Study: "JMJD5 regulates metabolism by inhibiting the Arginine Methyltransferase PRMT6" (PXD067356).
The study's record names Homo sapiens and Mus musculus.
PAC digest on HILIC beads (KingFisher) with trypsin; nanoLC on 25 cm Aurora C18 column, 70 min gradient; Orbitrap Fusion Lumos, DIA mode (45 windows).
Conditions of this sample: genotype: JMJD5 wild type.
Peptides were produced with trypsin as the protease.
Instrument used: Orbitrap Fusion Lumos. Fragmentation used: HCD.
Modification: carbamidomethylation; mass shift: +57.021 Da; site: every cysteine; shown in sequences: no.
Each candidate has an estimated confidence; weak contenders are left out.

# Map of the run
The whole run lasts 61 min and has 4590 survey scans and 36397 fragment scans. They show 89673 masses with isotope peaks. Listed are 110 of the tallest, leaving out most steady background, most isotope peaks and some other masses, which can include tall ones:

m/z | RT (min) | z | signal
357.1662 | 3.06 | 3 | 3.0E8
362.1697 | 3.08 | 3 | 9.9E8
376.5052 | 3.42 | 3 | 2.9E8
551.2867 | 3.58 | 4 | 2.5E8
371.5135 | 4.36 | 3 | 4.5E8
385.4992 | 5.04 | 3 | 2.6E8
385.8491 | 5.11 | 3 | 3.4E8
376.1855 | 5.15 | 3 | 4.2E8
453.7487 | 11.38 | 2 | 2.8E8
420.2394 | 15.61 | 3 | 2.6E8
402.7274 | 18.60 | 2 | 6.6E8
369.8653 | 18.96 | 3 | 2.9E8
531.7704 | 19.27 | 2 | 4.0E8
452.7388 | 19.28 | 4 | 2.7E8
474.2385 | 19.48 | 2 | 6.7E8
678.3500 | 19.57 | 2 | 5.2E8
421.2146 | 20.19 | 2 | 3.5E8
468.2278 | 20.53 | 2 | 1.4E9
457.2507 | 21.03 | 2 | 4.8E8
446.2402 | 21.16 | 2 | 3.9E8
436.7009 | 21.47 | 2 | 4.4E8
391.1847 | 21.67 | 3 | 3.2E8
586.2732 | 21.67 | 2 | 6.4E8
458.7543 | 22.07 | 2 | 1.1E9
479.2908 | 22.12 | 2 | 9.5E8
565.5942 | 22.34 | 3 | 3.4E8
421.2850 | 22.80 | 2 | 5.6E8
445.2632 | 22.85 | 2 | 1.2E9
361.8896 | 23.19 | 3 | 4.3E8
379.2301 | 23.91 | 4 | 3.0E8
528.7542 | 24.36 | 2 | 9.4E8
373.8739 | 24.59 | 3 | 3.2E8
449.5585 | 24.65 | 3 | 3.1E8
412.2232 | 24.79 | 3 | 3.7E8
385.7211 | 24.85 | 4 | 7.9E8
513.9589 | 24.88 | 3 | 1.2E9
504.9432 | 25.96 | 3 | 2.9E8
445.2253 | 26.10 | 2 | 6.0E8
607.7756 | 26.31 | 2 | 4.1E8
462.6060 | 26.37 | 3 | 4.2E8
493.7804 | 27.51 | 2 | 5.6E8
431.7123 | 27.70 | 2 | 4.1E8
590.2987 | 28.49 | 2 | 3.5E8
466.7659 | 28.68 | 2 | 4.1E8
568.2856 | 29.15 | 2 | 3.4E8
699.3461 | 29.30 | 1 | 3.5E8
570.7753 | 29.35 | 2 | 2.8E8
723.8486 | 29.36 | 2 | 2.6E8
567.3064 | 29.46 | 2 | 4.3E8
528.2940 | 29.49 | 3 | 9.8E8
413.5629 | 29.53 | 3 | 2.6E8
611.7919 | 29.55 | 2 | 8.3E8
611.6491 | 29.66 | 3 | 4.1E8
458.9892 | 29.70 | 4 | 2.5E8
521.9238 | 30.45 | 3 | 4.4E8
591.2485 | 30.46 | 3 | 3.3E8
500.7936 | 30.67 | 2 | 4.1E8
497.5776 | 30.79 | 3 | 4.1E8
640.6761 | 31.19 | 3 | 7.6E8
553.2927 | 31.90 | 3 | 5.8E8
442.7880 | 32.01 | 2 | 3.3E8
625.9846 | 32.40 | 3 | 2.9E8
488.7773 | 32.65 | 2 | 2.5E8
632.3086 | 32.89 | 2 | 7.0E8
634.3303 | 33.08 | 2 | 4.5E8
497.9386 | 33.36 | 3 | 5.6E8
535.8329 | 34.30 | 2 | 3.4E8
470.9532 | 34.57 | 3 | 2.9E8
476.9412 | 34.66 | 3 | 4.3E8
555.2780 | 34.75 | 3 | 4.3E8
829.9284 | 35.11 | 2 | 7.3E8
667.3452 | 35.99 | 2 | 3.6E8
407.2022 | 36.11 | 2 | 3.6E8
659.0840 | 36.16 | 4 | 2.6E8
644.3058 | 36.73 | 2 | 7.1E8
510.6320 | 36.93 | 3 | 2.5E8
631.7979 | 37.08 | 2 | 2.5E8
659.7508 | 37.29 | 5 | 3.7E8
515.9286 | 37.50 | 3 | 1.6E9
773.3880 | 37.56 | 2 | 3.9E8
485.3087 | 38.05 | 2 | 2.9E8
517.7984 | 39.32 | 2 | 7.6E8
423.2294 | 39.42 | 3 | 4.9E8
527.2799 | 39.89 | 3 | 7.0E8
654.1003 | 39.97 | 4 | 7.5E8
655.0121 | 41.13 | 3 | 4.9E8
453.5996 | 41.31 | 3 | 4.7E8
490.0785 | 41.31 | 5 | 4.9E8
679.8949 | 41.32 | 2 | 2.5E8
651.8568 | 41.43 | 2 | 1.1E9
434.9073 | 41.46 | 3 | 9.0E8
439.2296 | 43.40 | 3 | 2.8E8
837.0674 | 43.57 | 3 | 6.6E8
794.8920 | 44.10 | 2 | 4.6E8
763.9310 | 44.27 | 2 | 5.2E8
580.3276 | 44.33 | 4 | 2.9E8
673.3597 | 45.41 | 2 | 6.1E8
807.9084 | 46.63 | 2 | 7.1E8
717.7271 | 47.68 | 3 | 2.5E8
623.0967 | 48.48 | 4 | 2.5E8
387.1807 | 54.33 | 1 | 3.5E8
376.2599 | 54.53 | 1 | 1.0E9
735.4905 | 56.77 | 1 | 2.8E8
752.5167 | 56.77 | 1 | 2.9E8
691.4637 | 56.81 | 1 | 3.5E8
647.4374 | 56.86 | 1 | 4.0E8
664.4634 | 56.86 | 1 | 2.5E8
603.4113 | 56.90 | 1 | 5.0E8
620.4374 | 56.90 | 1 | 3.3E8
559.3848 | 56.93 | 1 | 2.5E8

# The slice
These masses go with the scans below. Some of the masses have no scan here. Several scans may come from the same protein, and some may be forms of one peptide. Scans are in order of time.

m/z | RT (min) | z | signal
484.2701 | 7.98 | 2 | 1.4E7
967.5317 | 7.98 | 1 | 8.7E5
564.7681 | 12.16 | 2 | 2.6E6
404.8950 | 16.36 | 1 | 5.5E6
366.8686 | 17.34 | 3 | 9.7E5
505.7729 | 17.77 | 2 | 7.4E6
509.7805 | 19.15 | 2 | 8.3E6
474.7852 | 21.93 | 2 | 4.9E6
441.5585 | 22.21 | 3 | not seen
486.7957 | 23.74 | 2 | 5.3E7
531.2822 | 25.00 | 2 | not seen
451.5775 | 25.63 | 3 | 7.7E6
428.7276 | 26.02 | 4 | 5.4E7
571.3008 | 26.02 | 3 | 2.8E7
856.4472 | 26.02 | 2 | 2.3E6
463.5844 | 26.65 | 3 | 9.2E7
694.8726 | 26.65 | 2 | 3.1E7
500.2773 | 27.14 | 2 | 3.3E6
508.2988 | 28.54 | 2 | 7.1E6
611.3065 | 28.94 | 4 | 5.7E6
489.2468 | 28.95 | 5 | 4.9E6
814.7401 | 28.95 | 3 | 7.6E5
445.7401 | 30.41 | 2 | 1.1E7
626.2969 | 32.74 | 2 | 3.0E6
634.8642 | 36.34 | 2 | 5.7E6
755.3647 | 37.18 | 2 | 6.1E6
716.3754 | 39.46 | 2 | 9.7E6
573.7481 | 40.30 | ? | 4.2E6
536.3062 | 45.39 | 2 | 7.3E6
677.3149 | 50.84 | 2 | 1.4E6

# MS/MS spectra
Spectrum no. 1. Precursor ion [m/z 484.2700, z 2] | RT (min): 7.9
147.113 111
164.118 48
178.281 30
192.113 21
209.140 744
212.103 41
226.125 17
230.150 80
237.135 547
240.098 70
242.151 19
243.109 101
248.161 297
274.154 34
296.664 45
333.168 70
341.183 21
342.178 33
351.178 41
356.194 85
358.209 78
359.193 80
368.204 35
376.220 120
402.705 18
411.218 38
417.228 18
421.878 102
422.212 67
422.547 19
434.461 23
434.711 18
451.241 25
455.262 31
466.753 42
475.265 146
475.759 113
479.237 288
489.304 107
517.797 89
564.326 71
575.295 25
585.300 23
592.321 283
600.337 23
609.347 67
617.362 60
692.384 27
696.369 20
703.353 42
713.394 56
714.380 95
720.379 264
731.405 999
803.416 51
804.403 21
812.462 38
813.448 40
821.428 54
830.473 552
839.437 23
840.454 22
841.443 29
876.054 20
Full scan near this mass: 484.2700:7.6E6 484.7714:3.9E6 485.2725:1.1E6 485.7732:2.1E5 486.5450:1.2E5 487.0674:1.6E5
Fragment assignments:
147.113 y1
248.161 y2
376.220 y3
489.304 y4
617.362 y5
731.405 y6
830.473 y7
237.135 b2
351.178 b3
479.237 b4
592.321 b5
296.664 b5++
720.379 b6
821.428 b7
411.218 b7++
230.150 y2-H2O
358.209 y3-H2O
359.193 y3-NH3
600.337 y5-NH3
713.394 y6-H2O
714.380 y6-NH3
812.462 y7-H2O
813.448 y7-NH3
333.168 b3-H2O
575.295 b5-NH3
703.353 b6-NH3
803.416 b7-H2O
804.403 b7-NH3
402.705 b7-NH3++
209.140 a2
451.241 a4
564.326 a5
692.384 a6
475.265 prec-H2O++
475.759 prec-NH3++
242.151 int QL
243.109 int NQ
342.178 int VNQ
356.194 int NQL
455.262 int VNQL
Peptide call: HVNQLQTK 99%
Protein: Spindle assembly abnormal protein 6 homolog (SASS6, Q6UVJ0)

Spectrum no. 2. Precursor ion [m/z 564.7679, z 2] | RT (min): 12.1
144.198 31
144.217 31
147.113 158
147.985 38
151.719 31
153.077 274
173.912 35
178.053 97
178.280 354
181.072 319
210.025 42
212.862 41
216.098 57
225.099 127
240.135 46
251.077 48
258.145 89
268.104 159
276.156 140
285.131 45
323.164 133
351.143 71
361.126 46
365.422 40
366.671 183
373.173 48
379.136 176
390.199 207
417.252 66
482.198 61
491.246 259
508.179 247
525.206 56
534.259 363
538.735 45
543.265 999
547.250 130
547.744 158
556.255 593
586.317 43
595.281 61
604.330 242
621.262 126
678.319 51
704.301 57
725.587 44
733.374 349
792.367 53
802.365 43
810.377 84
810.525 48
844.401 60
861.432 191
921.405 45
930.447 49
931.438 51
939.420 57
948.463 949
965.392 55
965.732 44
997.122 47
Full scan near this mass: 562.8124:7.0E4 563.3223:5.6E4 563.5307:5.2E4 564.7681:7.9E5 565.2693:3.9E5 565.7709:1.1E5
Fragment assignments:
147.113 y1
276.156 y2
390.199 y3
491.246 y4
604.330 y5
733.374 y6
861.432 y7
948.463 y8
181.072 b1
268.104 b2
525.206 b4
258.145 y2-H2O
373.173 y3-NH3
586.317 y5-H2O
844.401 y7-NH3
930.447 y8-H2O
931.438 y8-NH3
379.136 b3-NH3
508.179 b4-NH3
621.262 b5-NH3
965.392 b8-NH3
153.077 a1
556.255 prec-NH3++
216.098 int SQ
Peptide call: [+43.0058]-HSQELTNEK 90%
Protein: Spindle assembly abnormal protein 6 homolog (SASS6, Q6UVJ0)

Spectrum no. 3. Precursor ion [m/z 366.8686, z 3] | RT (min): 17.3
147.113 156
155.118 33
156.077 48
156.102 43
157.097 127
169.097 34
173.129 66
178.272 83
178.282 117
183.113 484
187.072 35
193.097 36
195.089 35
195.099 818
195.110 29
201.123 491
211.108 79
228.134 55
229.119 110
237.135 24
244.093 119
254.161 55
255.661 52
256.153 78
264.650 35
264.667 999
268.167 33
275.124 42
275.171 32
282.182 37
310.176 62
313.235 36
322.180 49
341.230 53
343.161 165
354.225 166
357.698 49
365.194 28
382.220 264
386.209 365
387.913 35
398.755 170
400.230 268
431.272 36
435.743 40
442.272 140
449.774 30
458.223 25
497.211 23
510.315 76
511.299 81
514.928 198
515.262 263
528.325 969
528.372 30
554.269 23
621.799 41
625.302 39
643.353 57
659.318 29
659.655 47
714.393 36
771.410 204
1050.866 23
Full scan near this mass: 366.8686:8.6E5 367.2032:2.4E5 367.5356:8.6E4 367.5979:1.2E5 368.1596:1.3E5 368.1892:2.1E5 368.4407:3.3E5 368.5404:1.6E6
Fragment assignments:
147.113 y1
275.171 y3
431.272 y4
528.325 y5
264.667 y5++
643.353 y6
322.180 y6++
714.393 y7
357.698 y7++
771.410 y8
386.209 y8++
435.743 y9++
229.119 b2
511.299 y5-NH3
256.153 y5-NH3++
211.108 b2-H2O
310.176 b3-H2O
201.123 a2
157.097 int VG
187.072 int AD
228.134 int VGA
244.093 int GAD
254.161 int PR
343.161 int VGAD
382.220 int PRGA
Peptide call: EVVGADPRGAK 99%
Protein: Transcriptional repressor NF-X1 (NFX1, Q12986)

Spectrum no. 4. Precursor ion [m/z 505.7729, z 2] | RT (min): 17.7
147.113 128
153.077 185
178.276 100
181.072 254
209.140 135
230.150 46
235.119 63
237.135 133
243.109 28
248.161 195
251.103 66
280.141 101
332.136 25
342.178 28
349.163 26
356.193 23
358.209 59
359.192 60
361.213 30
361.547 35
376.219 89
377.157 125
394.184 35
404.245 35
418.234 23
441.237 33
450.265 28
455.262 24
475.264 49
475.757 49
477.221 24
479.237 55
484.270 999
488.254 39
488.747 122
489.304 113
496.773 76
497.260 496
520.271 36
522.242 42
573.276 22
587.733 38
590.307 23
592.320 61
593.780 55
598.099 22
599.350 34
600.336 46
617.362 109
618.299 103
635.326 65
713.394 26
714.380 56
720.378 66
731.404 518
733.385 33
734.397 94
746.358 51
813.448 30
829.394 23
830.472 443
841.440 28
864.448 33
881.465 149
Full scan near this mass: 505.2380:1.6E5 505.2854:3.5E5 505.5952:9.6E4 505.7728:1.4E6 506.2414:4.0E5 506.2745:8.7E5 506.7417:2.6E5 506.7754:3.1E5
Compared with scan 1, this peptide measures about 43.01 Da heavier. Recurring here: that scan's y1, y2, y3, y4, y5, y6 and y7. Moved by the same mass: scan 1's b2 to 280.141, b3 to 394.184, b4 to 522.242, b5 to 635.326.
Fragment assignments:
147.113 y1
248.161 y2
376.219 y3
489.304 y4
617.362 y5
731.404 y6
830.472 y7
181.072 b1
280.141 b2
394.184 b3
522.242 b4
635.326 b5
230.150 y2-H2O
358.209 y3-H2O
359.192 y3-NH3
599.350 y5-H2O
600.336 y5-NH3
713.394 y6-H2O
714.380 y6-NH3
813.448 y7-NH3
377.157 b3-NH3
618.299 b5-NH3
746.358 b6-NH3
153.077 a1
496.773 prec-H2O++
497.260 prec-NH3++
243.109 int NQ
342.178 int VNQ
356.193 int NQL
455.262 int VNQL
Peptide call: [+43.0058]-HVNQLQTK 90%
Protein: Spindle assembly abnormal protein 6 homolog (SASS6, Q6UVJ0)

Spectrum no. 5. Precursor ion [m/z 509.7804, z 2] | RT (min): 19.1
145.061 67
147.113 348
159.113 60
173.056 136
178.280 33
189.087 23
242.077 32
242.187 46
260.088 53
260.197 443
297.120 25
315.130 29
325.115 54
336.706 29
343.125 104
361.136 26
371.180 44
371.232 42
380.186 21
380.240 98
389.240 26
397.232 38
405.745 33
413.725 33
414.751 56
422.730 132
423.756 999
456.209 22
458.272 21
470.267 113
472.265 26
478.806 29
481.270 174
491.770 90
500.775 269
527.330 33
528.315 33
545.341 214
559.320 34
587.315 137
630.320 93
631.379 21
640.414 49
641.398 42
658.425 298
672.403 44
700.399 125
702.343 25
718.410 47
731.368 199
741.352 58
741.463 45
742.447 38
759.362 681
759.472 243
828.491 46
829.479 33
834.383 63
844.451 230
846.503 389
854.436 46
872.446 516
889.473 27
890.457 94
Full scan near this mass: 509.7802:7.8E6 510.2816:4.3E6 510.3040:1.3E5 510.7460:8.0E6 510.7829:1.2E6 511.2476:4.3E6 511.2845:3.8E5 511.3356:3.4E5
Fragment assignments:
147.113 y1
260.197 y2
389.240 y3
545.341 y4
658.425 y5
759.472 y6
380.240 y6++
846.503 y7
423.756 y7++
481.270 y8++
173.056 b2
260.088 b3
361.136 b4
630.320 b6
759.362 b7
380.186 b7++
872.446 b8
242.187 y2-H2O
371.232 y3-H2O
527.330 y4-H2O
528.315 y4-NH3
640.414 y5-H2O
641.398 y5-NH3
741.463 y6-H2O
742.447 y6-NH3
828.491 y7-H2O
829.479 y7-NH3
414.751 y7-H2O++
472.265 y8-H2O++
242.077 b3-H2O
343.125 b4-H2O
456.209 b5-H2O
741.352 b7-H2O
371.180 b7-H2O++
854.436 b8-H2O
145.061 a2
731.368 a7
844.451 a8
500.775 prec-H2O++
189.087 int ST
458.272 int STIR
Peptide call: GDSTIRELK 99%
Protein: Spindle assembly abnormal protein 6 homolog (SASS6, Q6UVJ0)

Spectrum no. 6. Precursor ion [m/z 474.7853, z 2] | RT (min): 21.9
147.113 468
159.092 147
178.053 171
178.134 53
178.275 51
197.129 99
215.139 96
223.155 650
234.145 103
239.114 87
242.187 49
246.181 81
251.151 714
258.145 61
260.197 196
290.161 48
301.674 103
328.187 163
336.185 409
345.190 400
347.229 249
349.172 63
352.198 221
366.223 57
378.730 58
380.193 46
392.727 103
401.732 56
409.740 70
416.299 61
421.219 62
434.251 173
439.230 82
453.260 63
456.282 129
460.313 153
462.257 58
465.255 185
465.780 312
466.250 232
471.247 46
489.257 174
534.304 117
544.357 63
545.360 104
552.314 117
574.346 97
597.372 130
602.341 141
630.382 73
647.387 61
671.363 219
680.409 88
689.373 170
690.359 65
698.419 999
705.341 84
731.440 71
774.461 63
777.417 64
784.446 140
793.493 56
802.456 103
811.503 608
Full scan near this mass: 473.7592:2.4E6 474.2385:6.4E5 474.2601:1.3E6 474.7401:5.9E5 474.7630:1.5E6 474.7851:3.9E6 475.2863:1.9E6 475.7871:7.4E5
Fragment assignments:
147.113 y1
260.197 y2
347.229 y3
460.313 y4
597.372 y5
698.419 y6
811.503 y7
251.151 b2
352.198 b3
489.257 b4
602.341 b5
301.674 b5++
689.373 b6
345.190 b6++
802.456 b7
401.732 b7++
242.187 y2-H2O
680.409 y6-H2O
793.493 y7-H2O
471.247 b4-H2O
671.363 b6-H2O
336.185 b6-H2O++
784.446 b7-H2O
392.727 b7-H2O++
223.155 a2
574.346 a5
774.461 a7
465.780 prec-H2O++
197.129 int LT-H2O
215.139 int LT
239.114 int TH
439.230 int THLS
Peptide call: HLTHLSLK 99%
Protein: Spindle assembly abnormal protein 6 homolog (SASS6, Q6UVJ0)

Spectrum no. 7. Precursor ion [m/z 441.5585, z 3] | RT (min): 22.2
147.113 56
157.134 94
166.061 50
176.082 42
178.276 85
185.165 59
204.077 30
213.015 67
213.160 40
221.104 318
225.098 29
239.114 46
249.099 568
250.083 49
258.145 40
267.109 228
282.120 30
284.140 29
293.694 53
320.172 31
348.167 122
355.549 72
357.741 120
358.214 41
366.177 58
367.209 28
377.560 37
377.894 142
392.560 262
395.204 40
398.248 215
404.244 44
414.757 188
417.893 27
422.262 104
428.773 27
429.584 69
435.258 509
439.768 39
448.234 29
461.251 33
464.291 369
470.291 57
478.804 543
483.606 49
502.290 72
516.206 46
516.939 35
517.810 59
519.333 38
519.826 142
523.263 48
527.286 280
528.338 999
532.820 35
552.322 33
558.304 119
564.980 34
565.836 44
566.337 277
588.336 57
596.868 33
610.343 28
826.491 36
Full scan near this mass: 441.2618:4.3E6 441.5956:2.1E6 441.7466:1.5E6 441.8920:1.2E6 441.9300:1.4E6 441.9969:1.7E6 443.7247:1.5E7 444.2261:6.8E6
Fragment assignments:
147.113 y1
461.251 y3
558.304 y4
225.098 b2
282.120 b3
395.204 b4
523.263 b5
258.145 y2-NH3
367.209 a4
Peptide call: SHGLQNQPWQK 90%
Protein: Transcriptional repressor NF-X1 (NFX1, Q12986)

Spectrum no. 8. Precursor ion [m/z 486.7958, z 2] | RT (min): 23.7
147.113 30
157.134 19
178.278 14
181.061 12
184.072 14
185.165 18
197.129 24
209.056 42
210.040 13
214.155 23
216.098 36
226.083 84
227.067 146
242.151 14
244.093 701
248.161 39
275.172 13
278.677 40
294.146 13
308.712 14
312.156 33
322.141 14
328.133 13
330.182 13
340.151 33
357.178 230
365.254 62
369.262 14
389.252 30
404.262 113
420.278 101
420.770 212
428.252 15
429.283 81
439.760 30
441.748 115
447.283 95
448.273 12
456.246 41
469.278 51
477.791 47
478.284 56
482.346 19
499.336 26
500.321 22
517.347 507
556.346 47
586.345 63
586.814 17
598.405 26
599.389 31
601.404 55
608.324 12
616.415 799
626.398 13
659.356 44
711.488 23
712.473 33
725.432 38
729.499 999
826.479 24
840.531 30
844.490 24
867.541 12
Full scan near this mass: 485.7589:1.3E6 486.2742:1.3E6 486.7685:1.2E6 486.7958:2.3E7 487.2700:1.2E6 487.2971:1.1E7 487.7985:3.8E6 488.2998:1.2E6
Fragment assignments:
147.113 y1
248.161 y2
404.262 y3
517.347 y4
616.415 y5
308.712 y5++
729.499 y6
365.254 y6++
429.283 y7++
244.093 b2
357.178 b3
456.246 b4
725.432 b6
826.479 b7
499.336 y4-H2O
500.321 y4-NH3
598.405 y5-H2O
599.389 y5-NH3
711.488 y6-H2O
712.473 y6-NH3
840.531 y7-NH3
420.278 y7-H2O++
420.770 y7-NH3++
226.083 b2-H2O
227.067 b2-NH3
340.151 b3-NH3
216.098 a2
428.252 a4
477.791 prec-H2O++
478.284 prec-NH3++
214.155 int QL-CO
242.151 int QL
369.262 int VLR
482.346 int LVLR
Peptide call: DQLVLRTK 99%
Protein: Spindle assembly abnormal protein 6 homolog (SASS6, Q6UVJ0)

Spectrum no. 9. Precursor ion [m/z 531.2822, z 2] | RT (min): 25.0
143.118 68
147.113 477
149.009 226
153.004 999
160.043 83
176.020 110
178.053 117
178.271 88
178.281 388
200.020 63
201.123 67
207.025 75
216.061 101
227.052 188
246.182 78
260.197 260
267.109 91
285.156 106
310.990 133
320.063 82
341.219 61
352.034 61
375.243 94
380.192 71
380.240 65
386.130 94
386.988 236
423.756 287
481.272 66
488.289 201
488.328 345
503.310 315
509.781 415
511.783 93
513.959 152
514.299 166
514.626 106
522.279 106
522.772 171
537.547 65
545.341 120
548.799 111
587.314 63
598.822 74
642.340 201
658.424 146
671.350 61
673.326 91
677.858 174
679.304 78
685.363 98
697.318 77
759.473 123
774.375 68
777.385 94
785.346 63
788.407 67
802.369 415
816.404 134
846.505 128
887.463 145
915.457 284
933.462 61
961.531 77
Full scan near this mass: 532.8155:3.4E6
Against scan 5, the neutral mass is about 43.00 Da heavier. Shared peaks include scan 5's y2, y4, y5, y6, y6++, y7, y7++ and y8++. Shifted by that mass: scan 5's b2 to 216.061, b6 to 673.326, b7 to 802.369, b8 to 915.457.
Fragment assignments:
147.113 y1
260.197 y2
545.341 y4
658.424 y5
759.473 y6
380.240 y6++
846.505 y7
423.756 y7++
961.531 y8
481.272 y8++
216.061 b2
673.326 b6
802.369 b7
915.457 b8
386.130 b4-H2O
785.346 b7-NH3
774.375 a7
887.463 a8
522.279 prec-H2O++
522.772 prec-NH3++
Peptide call: [+43.0058]-GDSTIRELK 85%; alternatively none of these 15%
Protein: Spindle assembly abnormal protein 6 homolog (SASS6, Q6UVJ0)

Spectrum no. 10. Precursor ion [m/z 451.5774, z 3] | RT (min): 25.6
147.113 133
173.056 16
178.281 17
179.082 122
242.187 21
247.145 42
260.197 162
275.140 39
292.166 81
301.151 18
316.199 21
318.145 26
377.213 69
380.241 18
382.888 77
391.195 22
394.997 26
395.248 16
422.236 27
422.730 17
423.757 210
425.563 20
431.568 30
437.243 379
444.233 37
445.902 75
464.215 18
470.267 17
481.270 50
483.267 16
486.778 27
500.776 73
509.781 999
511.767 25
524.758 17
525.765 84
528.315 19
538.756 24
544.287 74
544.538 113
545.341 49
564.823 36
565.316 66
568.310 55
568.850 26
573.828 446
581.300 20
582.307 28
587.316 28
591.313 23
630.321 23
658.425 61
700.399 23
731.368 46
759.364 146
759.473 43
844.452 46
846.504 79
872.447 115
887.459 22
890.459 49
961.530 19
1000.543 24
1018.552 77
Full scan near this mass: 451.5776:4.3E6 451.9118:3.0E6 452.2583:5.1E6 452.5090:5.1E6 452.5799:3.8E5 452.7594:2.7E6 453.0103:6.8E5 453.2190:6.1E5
Compared with scan 9, this peptide measures about 291.16 Da heavier. The peaks in common include scan 9's y4, y5, y6, y6++, y7, y7++, y8 and y8++.
Fragment assignments:
147.113 y1
260.197 y2
545.341 y4
658.425 y5
759.473 y6
380.241 y6++
846.504 y7
423.757 y7++
961.530 y8
481.270 y8++
1018.552 y9
509.781 y9++
573.828 y10++
382.888 y10+++
242.187 y2-H2O
528.315 y4-NH3
1000.543 y9-H2O
500.776 y9-H2O++
564.823 y10-H2O++
565.316 y10-NH3++
318.145 b2-NH3
538.756 b9-NH3++
179.082 a1
445.902 prec-NH3+++
173.056 int GD
301.151 int KGD
Peptide call: [+43.0058]-YKGDSTIRELK 85%; alternatively none of these 15%
Protein: Spindle assembly abnormal protein 6 homolog (SASS6, Q6UVJ0)

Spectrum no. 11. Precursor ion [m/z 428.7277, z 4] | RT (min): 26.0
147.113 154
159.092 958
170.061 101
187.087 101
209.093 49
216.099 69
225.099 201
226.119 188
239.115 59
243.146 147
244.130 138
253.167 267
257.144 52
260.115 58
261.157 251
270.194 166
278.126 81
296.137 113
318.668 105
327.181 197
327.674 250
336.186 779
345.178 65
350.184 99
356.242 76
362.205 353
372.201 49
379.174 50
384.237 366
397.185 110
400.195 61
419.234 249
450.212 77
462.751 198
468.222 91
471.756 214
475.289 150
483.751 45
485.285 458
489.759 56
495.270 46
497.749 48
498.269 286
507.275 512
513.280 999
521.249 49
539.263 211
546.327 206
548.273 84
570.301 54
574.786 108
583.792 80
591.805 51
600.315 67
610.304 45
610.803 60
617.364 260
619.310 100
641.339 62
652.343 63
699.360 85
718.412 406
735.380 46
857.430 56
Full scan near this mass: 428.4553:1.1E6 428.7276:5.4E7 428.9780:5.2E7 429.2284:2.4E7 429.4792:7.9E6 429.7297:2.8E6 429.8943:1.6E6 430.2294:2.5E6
Fragment assignments:
147.113 y1
261.157 y2
362.205 y3
475.289 y4
546.327 y5
617.364 y6
718.412 y7
471.756 y9++
507.275 y10++
600.315 y11++
270.194 b2
384.237 b3
513.280 b4
257.144 b4++
699.360 b5
350.184 b5++
857.430 b7
497.749 b8++
548.273 b9++
583.792 b10++
619.310 b11++
243.146 y2-H2O
244.130 y2-NH3
345.178 y3-NH3
419.234 y8-H2O++
462.751 y9-H2O++
498.269 y10-H2O++
591.805 y11-NH3++
253.167 b2-NH3
495.270 b4-H2O
539.263 b9-H2O++
574.786 b10-H2O++
610.304 b11-H2O++
356.242 a3
485.285 a4
216.099 int TN
225.099 int SH
239.115 int HT
278.126 int ASH-H2O
296.137 int ASH
397.185 int ASHT
400.195 int RNE
159.092 immonium W
610.803 b11-H2O++ isotope
Peptide call: LRNEWASHTAALTNK 99%
Protein: Spindle assembly abnormal protein 6 homolog (SASS6, Q6UVJ0)

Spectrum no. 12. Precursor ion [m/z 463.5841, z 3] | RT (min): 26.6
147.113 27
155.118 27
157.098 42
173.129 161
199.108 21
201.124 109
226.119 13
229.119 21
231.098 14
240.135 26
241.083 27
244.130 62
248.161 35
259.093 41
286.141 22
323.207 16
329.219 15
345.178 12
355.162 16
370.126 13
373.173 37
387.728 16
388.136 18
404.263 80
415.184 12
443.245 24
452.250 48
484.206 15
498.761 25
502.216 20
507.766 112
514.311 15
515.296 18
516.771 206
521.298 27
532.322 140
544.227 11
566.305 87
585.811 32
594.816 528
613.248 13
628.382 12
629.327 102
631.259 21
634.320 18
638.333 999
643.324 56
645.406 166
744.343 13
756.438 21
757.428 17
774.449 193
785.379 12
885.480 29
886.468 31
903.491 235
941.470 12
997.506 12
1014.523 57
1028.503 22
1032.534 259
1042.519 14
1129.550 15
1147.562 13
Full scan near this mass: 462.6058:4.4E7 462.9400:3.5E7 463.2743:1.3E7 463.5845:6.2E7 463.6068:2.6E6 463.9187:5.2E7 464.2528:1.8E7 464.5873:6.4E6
Fragment assignments:
147.113 y1
248.161 y2
404.263 y3
532.322 y4
645.406 y5
323.207 y5++
774.449 y6
387.728 y6++
903.491 y7
452.250 y7++
1032.534 y8
516.771 y8++
566.305 y9++
594.816 y10++
638.333 y11++
201.124 b2
744.343 b7
514.311 y4-H2O
515.296 y4-NH3
628.382 y5-NH3
756.438 y6-H2O
757.428 y6-NH3
885.480 y7-H2O
886.468 y7-NH3
443.245 y7-H2O++
1014.523 y8-H2O
507.766 y8-H2O++
585.811 y10-H2O++
629.327 y11-H2O++
240.135 b3-H2O
173.129 a2
157.098 int GV
226.119 int SGV-H2O
229.119 int VE
231.098 int EE-CO
241.083 int EE-H2O
244.130 int SGV
259.093 int EE
286.141 int GVE
370.126 int EEE-H2O
373.173 int SGVE
388.136 int EEE
415.184 int GVEE
Peptide call: LSGVEEELQRTK 99%
Protein: Spindle assembly abnormal protein 6 homolog (SASS6, Q6UVJ0)

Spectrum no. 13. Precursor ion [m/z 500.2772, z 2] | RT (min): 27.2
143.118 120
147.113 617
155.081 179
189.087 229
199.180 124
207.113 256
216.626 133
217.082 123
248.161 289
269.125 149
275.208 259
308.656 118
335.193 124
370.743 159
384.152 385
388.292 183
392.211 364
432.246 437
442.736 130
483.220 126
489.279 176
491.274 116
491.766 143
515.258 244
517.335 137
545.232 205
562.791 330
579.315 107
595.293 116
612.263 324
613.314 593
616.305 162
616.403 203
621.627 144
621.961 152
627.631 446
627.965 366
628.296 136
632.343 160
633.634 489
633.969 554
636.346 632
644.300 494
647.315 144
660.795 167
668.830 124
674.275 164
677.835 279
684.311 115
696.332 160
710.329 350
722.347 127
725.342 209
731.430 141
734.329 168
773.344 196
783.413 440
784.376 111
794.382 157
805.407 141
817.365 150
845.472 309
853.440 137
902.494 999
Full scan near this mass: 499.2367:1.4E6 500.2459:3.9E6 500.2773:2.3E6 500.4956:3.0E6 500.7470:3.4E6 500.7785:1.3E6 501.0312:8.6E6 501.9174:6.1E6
Fragment assignments:
147.113 y1
275.208 y2
388.292 y3
517.335 y4
616.403 y5
731.430 y6
845.472 y7
902.494 y8
155.081 b2
269.125 b3
384.152 b4
483.220 b5
612.263 b6
725.342 b7
853.440 b8
491.274 prec-H2O++
491.766 prec-NH3++
Peptide call: PGNDVEIKK 99%
Protein: Spindle assembly abnormal protein 6 homolog (SASS6, Q6UVJ0)

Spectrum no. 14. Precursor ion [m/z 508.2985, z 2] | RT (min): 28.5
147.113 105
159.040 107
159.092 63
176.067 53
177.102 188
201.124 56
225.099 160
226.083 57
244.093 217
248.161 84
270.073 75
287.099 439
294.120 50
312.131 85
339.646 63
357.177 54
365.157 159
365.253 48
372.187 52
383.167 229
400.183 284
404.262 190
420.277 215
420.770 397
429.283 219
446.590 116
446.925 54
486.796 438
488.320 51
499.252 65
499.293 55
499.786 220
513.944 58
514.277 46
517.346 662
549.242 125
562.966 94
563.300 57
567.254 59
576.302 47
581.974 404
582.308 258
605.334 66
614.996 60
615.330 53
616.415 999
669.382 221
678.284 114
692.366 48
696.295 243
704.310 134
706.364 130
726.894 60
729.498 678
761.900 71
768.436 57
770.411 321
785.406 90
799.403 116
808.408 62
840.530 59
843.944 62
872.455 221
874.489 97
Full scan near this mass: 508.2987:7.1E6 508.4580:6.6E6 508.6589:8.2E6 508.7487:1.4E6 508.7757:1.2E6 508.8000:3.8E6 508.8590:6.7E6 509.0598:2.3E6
Compared with scan 8, the neutral mass is about 43.01 Da heavier. Shared peaks include that scan's y1, y2, y3, y4, y5, y6, y6++ and y7++. Moved by the same mass: that scan's b2 to 287.099, b3 to 400.183, b4 to 499.252, b6 to 768.436.
Fragment assignments:
147.113 y1
248.161 y2
404.262 y3
517.346 y4
616.415 y5
729.498 y6
365.253 y6++
429.283 y7++
159.040 b1
287.099 b2
400.183 b3
499.252 b4
768.436 b6
840.530 y7-NH3
420.277 y7-H2O++
420.770 y7-NH3++
270.073 b2-NH3
372.187 a3
499.293 prec-H2O++
499.786 prec-NH3++
Peptide call: [+43.0058]-DQLVLRTK 85%; alternatively none of these 15%
Protein: Spindle assembly abnormal protein 6 homolog (SASS6, Q6UVJ0)

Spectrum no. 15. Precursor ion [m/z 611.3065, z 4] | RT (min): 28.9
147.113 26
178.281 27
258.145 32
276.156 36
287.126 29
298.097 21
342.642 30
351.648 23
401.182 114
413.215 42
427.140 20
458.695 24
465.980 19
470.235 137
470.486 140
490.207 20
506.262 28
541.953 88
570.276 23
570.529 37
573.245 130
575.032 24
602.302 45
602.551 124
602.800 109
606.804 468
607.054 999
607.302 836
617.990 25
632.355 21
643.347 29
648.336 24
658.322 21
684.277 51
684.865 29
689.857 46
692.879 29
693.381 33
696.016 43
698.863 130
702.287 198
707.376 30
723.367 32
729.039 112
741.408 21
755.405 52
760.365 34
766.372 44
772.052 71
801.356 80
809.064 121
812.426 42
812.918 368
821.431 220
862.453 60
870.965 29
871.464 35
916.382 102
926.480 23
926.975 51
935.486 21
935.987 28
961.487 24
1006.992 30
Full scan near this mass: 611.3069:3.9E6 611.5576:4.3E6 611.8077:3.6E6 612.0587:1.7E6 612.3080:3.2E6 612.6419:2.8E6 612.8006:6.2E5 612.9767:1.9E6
Fragment assignments:
147.113 y1
276.156 y2
413.215 y3
573.245 y4
287.126 y4++
702.287 y5
351.648 y5++
801.356 y6
401.182 y6++
916.382 y7
458.695 y7++
658.322 y16+++
696.016 y17+++
729.039 y18+++
772.052 y19+++
707.376 b12++
821.431 b14++
870.965 b15++
935.486 b16++
258.145 y2-H2O
684.277 y5-H2O
342.642 y5-H2O++
648.336 b11-NH3++
698.863 b12-NH3++
755.405 b13-NH3++
812.426 b14-H2O++
812.918 b14-NH3++
862.453 b15-NH3++
926.480 b16-H2O++
926.975 b16-NH3++
1006.992 b17-NH3++
606.804 prec-H2O++++
607.054 prec-NH3++++
298.097 int CH
427.140 int ECH
607.302 prec-NH3++++ isotope
871.464 b15++ isotope
935.987 b16++ isotope
Peptide call: QEVLSLRRENSTLDVECHEK 99%
Protein: Spindle assembly abnormal protein 6 homolog (SASS6, Q6UVJ0)

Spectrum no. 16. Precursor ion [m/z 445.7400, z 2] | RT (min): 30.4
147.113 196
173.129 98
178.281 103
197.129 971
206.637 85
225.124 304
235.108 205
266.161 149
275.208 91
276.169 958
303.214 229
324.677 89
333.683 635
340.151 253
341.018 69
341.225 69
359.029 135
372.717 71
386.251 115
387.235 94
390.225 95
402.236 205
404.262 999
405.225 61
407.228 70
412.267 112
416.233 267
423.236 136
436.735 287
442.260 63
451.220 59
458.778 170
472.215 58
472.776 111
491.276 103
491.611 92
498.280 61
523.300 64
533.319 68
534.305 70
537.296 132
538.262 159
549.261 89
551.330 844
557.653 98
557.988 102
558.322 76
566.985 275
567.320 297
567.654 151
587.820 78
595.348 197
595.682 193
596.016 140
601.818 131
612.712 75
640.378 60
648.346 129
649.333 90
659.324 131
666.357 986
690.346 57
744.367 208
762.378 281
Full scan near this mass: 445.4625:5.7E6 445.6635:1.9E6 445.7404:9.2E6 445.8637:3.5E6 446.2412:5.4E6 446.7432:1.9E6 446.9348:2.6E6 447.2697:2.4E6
Fragment assignments:
147.113 y1
303.214 y2
404.262 y3
551.330 y4
276.169 y4++
666.357 y5
333.683 y5++
390.225 y6++
225.124 b2
340.151 b3
744.367 b6
386.251 y3-H2O
387.235 y3-NH3
533.319 y4-H2O
534.305 y4-NH3
648.346 y5-H2O
649.333 y5-NH3
324.677 y5-H2O++
197.129 a2
436.735 prec-H2O++
405.225 int FTR
Peptide call: [-17.0265]-QLDFTRK 99%
Protein: Spindle assembly abnormal protein 6 homolog (SASS6, Q6UVJ0)

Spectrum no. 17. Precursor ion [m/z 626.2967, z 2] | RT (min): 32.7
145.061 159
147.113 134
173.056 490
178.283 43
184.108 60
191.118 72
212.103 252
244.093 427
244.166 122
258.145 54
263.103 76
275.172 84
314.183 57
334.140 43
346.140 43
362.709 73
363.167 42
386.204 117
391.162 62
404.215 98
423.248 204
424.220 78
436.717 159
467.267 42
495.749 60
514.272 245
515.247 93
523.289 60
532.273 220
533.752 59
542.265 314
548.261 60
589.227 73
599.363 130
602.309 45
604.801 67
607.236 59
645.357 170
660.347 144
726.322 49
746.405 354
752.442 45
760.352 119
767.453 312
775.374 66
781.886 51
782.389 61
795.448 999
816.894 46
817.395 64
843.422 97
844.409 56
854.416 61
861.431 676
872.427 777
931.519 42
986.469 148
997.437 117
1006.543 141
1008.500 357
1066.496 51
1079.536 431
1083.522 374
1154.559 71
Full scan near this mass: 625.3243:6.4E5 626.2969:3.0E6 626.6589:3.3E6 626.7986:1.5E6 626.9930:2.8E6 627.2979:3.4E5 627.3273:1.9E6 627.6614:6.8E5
Fragment assignments:
147.113 y1
275.172 y2
404.215 y3
532.273 y4
645.357 y5
746.405 y6
861.431 y7
1008.500 y8
1079.536 y9
173.056 b1
244.093 b2
391.162 b3
607.236 b5
258.145 y2-NH3
386.204 y3-H2O
515.247 y4-NH3
843.422 y7-H2O
844.409 y7-NH3
495.749 y8-H2O++
589.227 b5-H2O
145.061 a1
363.167 a3
263.103 int FD
334.140 int AFD
Peptide call: [+43.0058]-EAFDTIQEQK 90%
Protein: Spindle assembly abnormal protein 6 homolog (SASS6, Q6UVJ0)

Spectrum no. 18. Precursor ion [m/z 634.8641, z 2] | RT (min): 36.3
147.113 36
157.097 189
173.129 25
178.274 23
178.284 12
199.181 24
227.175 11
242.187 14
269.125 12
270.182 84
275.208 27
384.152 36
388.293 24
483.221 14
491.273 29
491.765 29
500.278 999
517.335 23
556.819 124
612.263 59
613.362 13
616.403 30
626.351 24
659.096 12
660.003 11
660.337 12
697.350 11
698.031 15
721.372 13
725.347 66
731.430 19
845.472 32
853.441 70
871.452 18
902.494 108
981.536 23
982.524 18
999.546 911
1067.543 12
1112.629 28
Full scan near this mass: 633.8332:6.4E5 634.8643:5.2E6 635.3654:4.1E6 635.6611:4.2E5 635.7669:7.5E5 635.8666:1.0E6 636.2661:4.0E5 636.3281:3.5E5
Compared with scan 13, the neutral mass is about 269.17 Da heavier. Shared peaks include that scan's y1, y2, y3, y4, y5, y6, y7 and y8.
Fragment assignments:
147.113 y1
275.208 y2
388.293 y3
517.335 y4
616.403 y5
731.430 y6
845.472 y7
902.494 y8
999.546 y9
500.278 y9++
1112.629 y10
556.819 y10++
157.097 b1
270.182 b2
981.536 y9-H2O
982.524 y9-NH3
491.273 y9-H2O++
491.765 y9-NH3++
242.187 a2
626.351 prec-NH3++
269.125 int PGN
384.152 int PGND
483.221 int PGNDV
612.263 int PGNDVE
Peptide call: [+43.0058]-LLPGNDVEIKK 85%; alternatively none of these 15%
Protein: Spindle assembly abnormal protein 6 homolog (SASS6, Q6UVJ0)

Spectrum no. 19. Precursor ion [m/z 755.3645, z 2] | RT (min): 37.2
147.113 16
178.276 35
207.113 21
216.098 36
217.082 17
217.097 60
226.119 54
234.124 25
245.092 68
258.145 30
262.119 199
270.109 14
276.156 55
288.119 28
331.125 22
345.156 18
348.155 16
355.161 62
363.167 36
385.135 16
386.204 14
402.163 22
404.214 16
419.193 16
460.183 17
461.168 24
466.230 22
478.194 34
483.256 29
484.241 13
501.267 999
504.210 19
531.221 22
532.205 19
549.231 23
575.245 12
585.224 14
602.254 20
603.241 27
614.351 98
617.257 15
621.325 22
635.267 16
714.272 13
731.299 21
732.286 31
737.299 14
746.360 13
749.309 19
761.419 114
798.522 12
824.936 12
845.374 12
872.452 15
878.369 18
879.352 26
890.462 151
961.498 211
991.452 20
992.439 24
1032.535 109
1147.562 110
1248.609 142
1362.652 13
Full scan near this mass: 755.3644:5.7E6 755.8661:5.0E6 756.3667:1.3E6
Fragment assignments:
147.113 y1
276.156 y2
404.214 y3
501.267 y4
614.351 y5
761.419 y6
890.462 y7
961.498 y8
1032.535 y9
1147.562 y10
1248.609 y11
1362.652 y12
262.119 b2
363.167 b3
478.194 b4
549.231 b5
749.309 b7
258.145 y2-H2O
386.204 y3-H2O
483.256 y4-H2O
484.241 y4-NH3
872.452 y7-H2O
245.092 b2-NH3
345.156 b3-H2O
460.183 b4-H2O
461.168 b4-NH3
531.221 b5-H2O
532.205 b5-NH3
602.254 b6-H2O
603.241 b6-NH3
731.299 b7-H2O
732.286 b7-NH3
878.369 b8-H2O
879.352 b8-NH3
991.452 b9-H2O
992.439 b9-NH3
234.124 a2
746.360 prec-H2O++
216.098 int NT
217.082 int TD
226.119 int PQ
270.109 int TDA-H2O
288.119 int TDA
331.125 int NTD
348.155 int AEF
355.161 int PQE
402.163 int NTDA
419.193 int AAEF
Peptide call: FNTDAAEFIPQEK 99%
Protein: Transcriptional repressor NF-X1 (NFX1, Q12986)

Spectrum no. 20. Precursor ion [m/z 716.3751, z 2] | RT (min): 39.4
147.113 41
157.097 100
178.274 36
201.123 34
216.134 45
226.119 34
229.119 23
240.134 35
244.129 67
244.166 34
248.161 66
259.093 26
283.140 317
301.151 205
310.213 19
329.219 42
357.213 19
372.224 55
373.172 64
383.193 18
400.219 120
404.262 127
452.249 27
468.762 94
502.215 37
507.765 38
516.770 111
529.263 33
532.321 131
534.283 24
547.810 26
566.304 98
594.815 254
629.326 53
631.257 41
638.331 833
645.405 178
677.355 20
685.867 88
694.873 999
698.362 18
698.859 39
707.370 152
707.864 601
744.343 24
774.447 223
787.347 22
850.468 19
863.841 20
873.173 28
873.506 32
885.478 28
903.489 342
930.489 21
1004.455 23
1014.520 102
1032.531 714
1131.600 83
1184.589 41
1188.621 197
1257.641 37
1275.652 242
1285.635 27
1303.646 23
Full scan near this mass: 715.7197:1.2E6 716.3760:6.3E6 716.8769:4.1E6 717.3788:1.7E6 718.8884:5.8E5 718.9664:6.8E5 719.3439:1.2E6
Relative to scan 12, the neutral mass is about 43.01 Da heavier. Recurring here: scan 12's y6, y7, y7++, y8, y8++, y9++, y10++ and y11++. Shifted by that mass: that scan's b2 to 244.129, b7 to 787.347.
Fragment assignments:
147.113 y1
248.161 y2
404.262 y3
532.321 y4
645.405 y5
774.447 y6
903.489 y7
452.249 y7++
1032.531 y8
516.770 y8++
1131.600 y9
566.304 y9++
1188.621 y10
594.815 y10++
1275.652 y11
638.331 y11++
157.097 b1
244.129 b2
301.151 b3
400.219 b4
529.263 b5
787.347 b7
1184.589 b10
1285.635 b11
885.478 y7-H2O
1014.520 y8-H2O
507.765 y8-H2O++
1257.641 y11-H2O
629.326 y11-H2O++
226.119 b2-H2O
283.140 b3-H2O
216.134 a2
372.224 a4
707.370 prec-H2O++
707.864 prec-NH3++
201.123 int VE-CO
229.119 int VE
259.093 int EE
373.172 int SGVE
Peptide call: [+43.0058]-LSGVEEELQRTK 80%; alternatively none of these 20%
Protein: Spindle assembly abnormal protein 6 homolog (SASS6, Q6UVJ0), if the peptide is right

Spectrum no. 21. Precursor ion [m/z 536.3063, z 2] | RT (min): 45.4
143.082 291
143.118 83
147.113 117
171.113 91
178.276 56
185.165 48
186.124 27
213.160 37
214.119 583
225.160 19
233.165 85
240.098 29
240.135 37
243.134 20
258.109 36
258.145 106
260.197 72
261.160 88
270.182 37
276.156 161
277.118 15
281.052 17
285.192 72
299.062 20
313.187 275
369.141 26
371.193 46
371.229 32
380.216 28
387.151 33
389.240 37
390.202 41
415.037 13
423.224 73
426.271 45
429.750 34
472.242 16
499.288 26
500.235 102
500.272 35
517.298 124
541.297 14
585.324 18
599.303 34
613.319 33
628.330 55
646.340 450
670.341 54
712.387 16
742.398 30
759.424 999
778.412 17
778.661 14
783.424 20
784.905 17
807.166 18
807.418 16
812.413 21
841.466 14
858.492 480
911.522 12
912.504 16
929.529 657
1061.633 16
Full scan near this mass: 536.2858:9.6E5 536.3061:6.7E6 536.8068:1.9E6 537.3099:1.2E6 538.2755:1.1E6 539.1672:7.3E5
Fragment assignments:
147.113 y1
260.197 y2
389.240 y3
517.298 y4
646.340 y5
759.424 y6
380.216 y6++
858.492 y7
429.750 y7++
929.529 y8
143.082 b1
214.119 b2
313.187 b3
426.271 b4
812.413 b7
371.229 y3-H2O
499.288 y4-H2O
500.272 y4-NH3
628.330 y5-H2O
742.398 y6-NH3
841.466 y7-NH3
911.522 y8-H2O
912.504 y8-NH3
186.124 a2
285.192 a3
143.118 int AV-CO
171.113 int AV
185.165 int VL-CO
213.160 int VL
240.098 int EQ-H2O
243.134 int LE
258.109 int EQ
369.141 int EQE-H2O
371.193 int LEQ
387.151 int EQE
500.235 int LEQE
Peptide call: [+43.0058]-VAVLEQEIK 80%; alternatively none of these 20%
Protein: Spindle assembly abnormal protein 6 homolog (SASS6, Q6UVJ0), if the peptide is right

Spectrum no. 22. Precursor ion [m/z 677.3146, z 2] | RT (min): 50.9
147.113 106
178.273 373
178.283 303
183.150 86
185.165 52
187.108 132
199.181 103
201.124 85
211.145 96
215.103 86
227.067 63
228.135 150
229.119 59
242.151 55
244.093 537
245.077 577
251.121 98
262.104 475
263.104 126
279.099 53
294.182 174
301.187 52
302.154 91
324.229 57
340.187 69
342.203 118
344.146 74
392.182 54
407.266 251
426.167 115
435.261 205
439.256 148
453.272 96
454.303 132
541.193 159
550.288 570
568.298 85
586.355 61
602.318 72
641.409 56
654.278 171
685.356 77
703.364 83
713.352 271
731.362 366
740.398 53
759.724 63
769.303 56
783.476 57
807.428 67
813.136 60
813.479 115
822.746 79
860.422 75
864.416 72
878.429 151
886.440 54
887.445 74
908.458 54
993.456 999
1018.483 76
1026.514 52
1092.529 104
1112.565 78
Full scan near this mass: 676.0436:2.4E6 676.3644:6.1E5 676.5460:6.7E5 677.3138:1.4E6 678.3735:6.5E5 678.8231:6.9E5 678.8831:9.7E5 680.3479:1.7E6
Fragment assignments:
262.104 y2
340.187 b3
453.272 b4
568.298 b5
731.362 b6
878.429 b7
993.456 b8
1092.529 b9
244.093 y2-H2O
245.077 y2-NH3
344.146 y3-NH3
769.303 y6-NH3
435.261 b4-H2O
550.288 b5-H2O
713.352 b6-H2O
860.422 b7-H2O
703.364 a6
183.150 int PI-CO
187.108 int DV-CO
201.124 int ID-CO
211.145 int PI
215.103 int DV
228.135 int VQ
229.119 int ID
263.104 int FD
279.099 int DY
324.229 int PII
342.203 int IID
392.182 int IDY
426.167 int DYF
439.256 int PIID
541.193 int DYFD
602.318 int PIIDY
Peptide call: EPIIDYFDVQD 99%
Protein: Transcriptional repressor NF-X1 (NFX1, Q12986)

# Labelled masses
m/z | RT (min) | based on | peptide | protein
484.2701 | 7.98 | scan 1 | HVNQLQTK | SASS6
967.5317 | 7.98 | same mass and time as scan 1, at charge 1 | HVNQLQTK | SASS6
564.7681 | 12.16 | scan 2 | [+43.0058]-HSQELTNEK | SASS6
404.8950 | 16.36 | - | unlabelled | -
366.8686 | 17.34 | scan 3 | EVVGADPRGAK | NFX1
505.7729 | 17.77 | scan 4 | [+43.0058]-HVNQLQTK | SASS6
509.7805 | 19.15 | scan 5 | GDSTIRELK | SASS6
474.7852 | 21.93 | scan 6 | HLTHLSLK | SASS6
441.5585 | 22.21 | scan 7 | SHGLQNQPWQK | NFX1
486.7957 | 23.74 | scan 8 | DQLVLRTK | SASS6
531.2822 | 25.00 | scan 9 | [+43.0058]-GDSTIRELK | SASS6
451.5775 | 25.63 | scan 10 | [+43.0058]-YKGDSTIRELK | SASS6
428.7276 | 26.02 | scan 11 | LRNEWASHTAALTNK | SASS6
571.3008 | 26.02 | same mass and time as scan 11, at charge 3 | LRNEWASHTAALTNK | SASS6
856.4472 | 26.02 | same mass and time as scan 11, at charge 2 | LRNEWASHTAALTNK | SASS6
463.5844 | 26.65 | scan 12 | LSGVEEELQRTK | SASS6
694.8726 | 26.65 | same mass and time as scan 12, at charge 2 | LSGVEEELQRTK | SASS6
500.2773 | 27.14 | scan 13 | PGNDVEIKK | SASS6
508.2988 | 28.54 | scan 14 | [+43.0058]-DQLVLRTK | SASS6
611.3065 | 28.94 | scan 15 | QEVLSLRRENSTLDVECHEK | SASS6
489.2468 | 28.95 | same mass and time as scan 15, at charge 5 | QEVLSLRRENSTLDVECHEK | SASS6
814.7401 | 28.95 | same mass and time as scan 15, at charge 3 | QEVLSLRRENSTLDVECHEK | SASS6
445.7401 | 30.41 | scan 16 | [-17.0265]-QLDFTRK | SASS6
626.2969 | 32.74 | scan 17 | [+43.0058]-EAFDTIQEQK | SASS6
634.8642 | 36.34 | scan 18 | [+43.0058]-LLPGNDVEIKK | SASS6
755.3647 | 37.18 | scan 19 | FNTDAAEFIPQEK | NFX1
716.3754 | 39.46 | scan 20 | [+43.0058]-LSGVEEELQRTK (uncertain) | SASS6, if the peptide is right
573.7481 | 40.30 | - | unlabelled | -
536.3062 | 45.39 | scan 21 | [+43.0058]-VAVLEQEIK (uncertain) | SASS6, if the peptide is right
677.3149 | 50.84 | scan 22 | EPIIDYFDVQD | NFX1

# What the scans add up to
- Scans 1, 2, 4, 5, 6, 8, 9, 10, 11, 12, 13, 14, 15, 16, 17 and 18: 13 peptides of Spindle assembly abnormal protein 6 homolog (SASS6, Q6UVJ0). These scans cover residues 133-151, 177-183, 195-218, 269-279, 282-313, 316-323 and 335-352 of its 657 residues. Scans 20 and 21 may belong here too.
- Scans 3, 7, 19 and 22: 4 peptides of Transcriptional repressor NF-X1 (NFX1, Q12986). These scans cover residues 13-25, 98-108, 157-167 and 1110-1120 of its 1120 residues.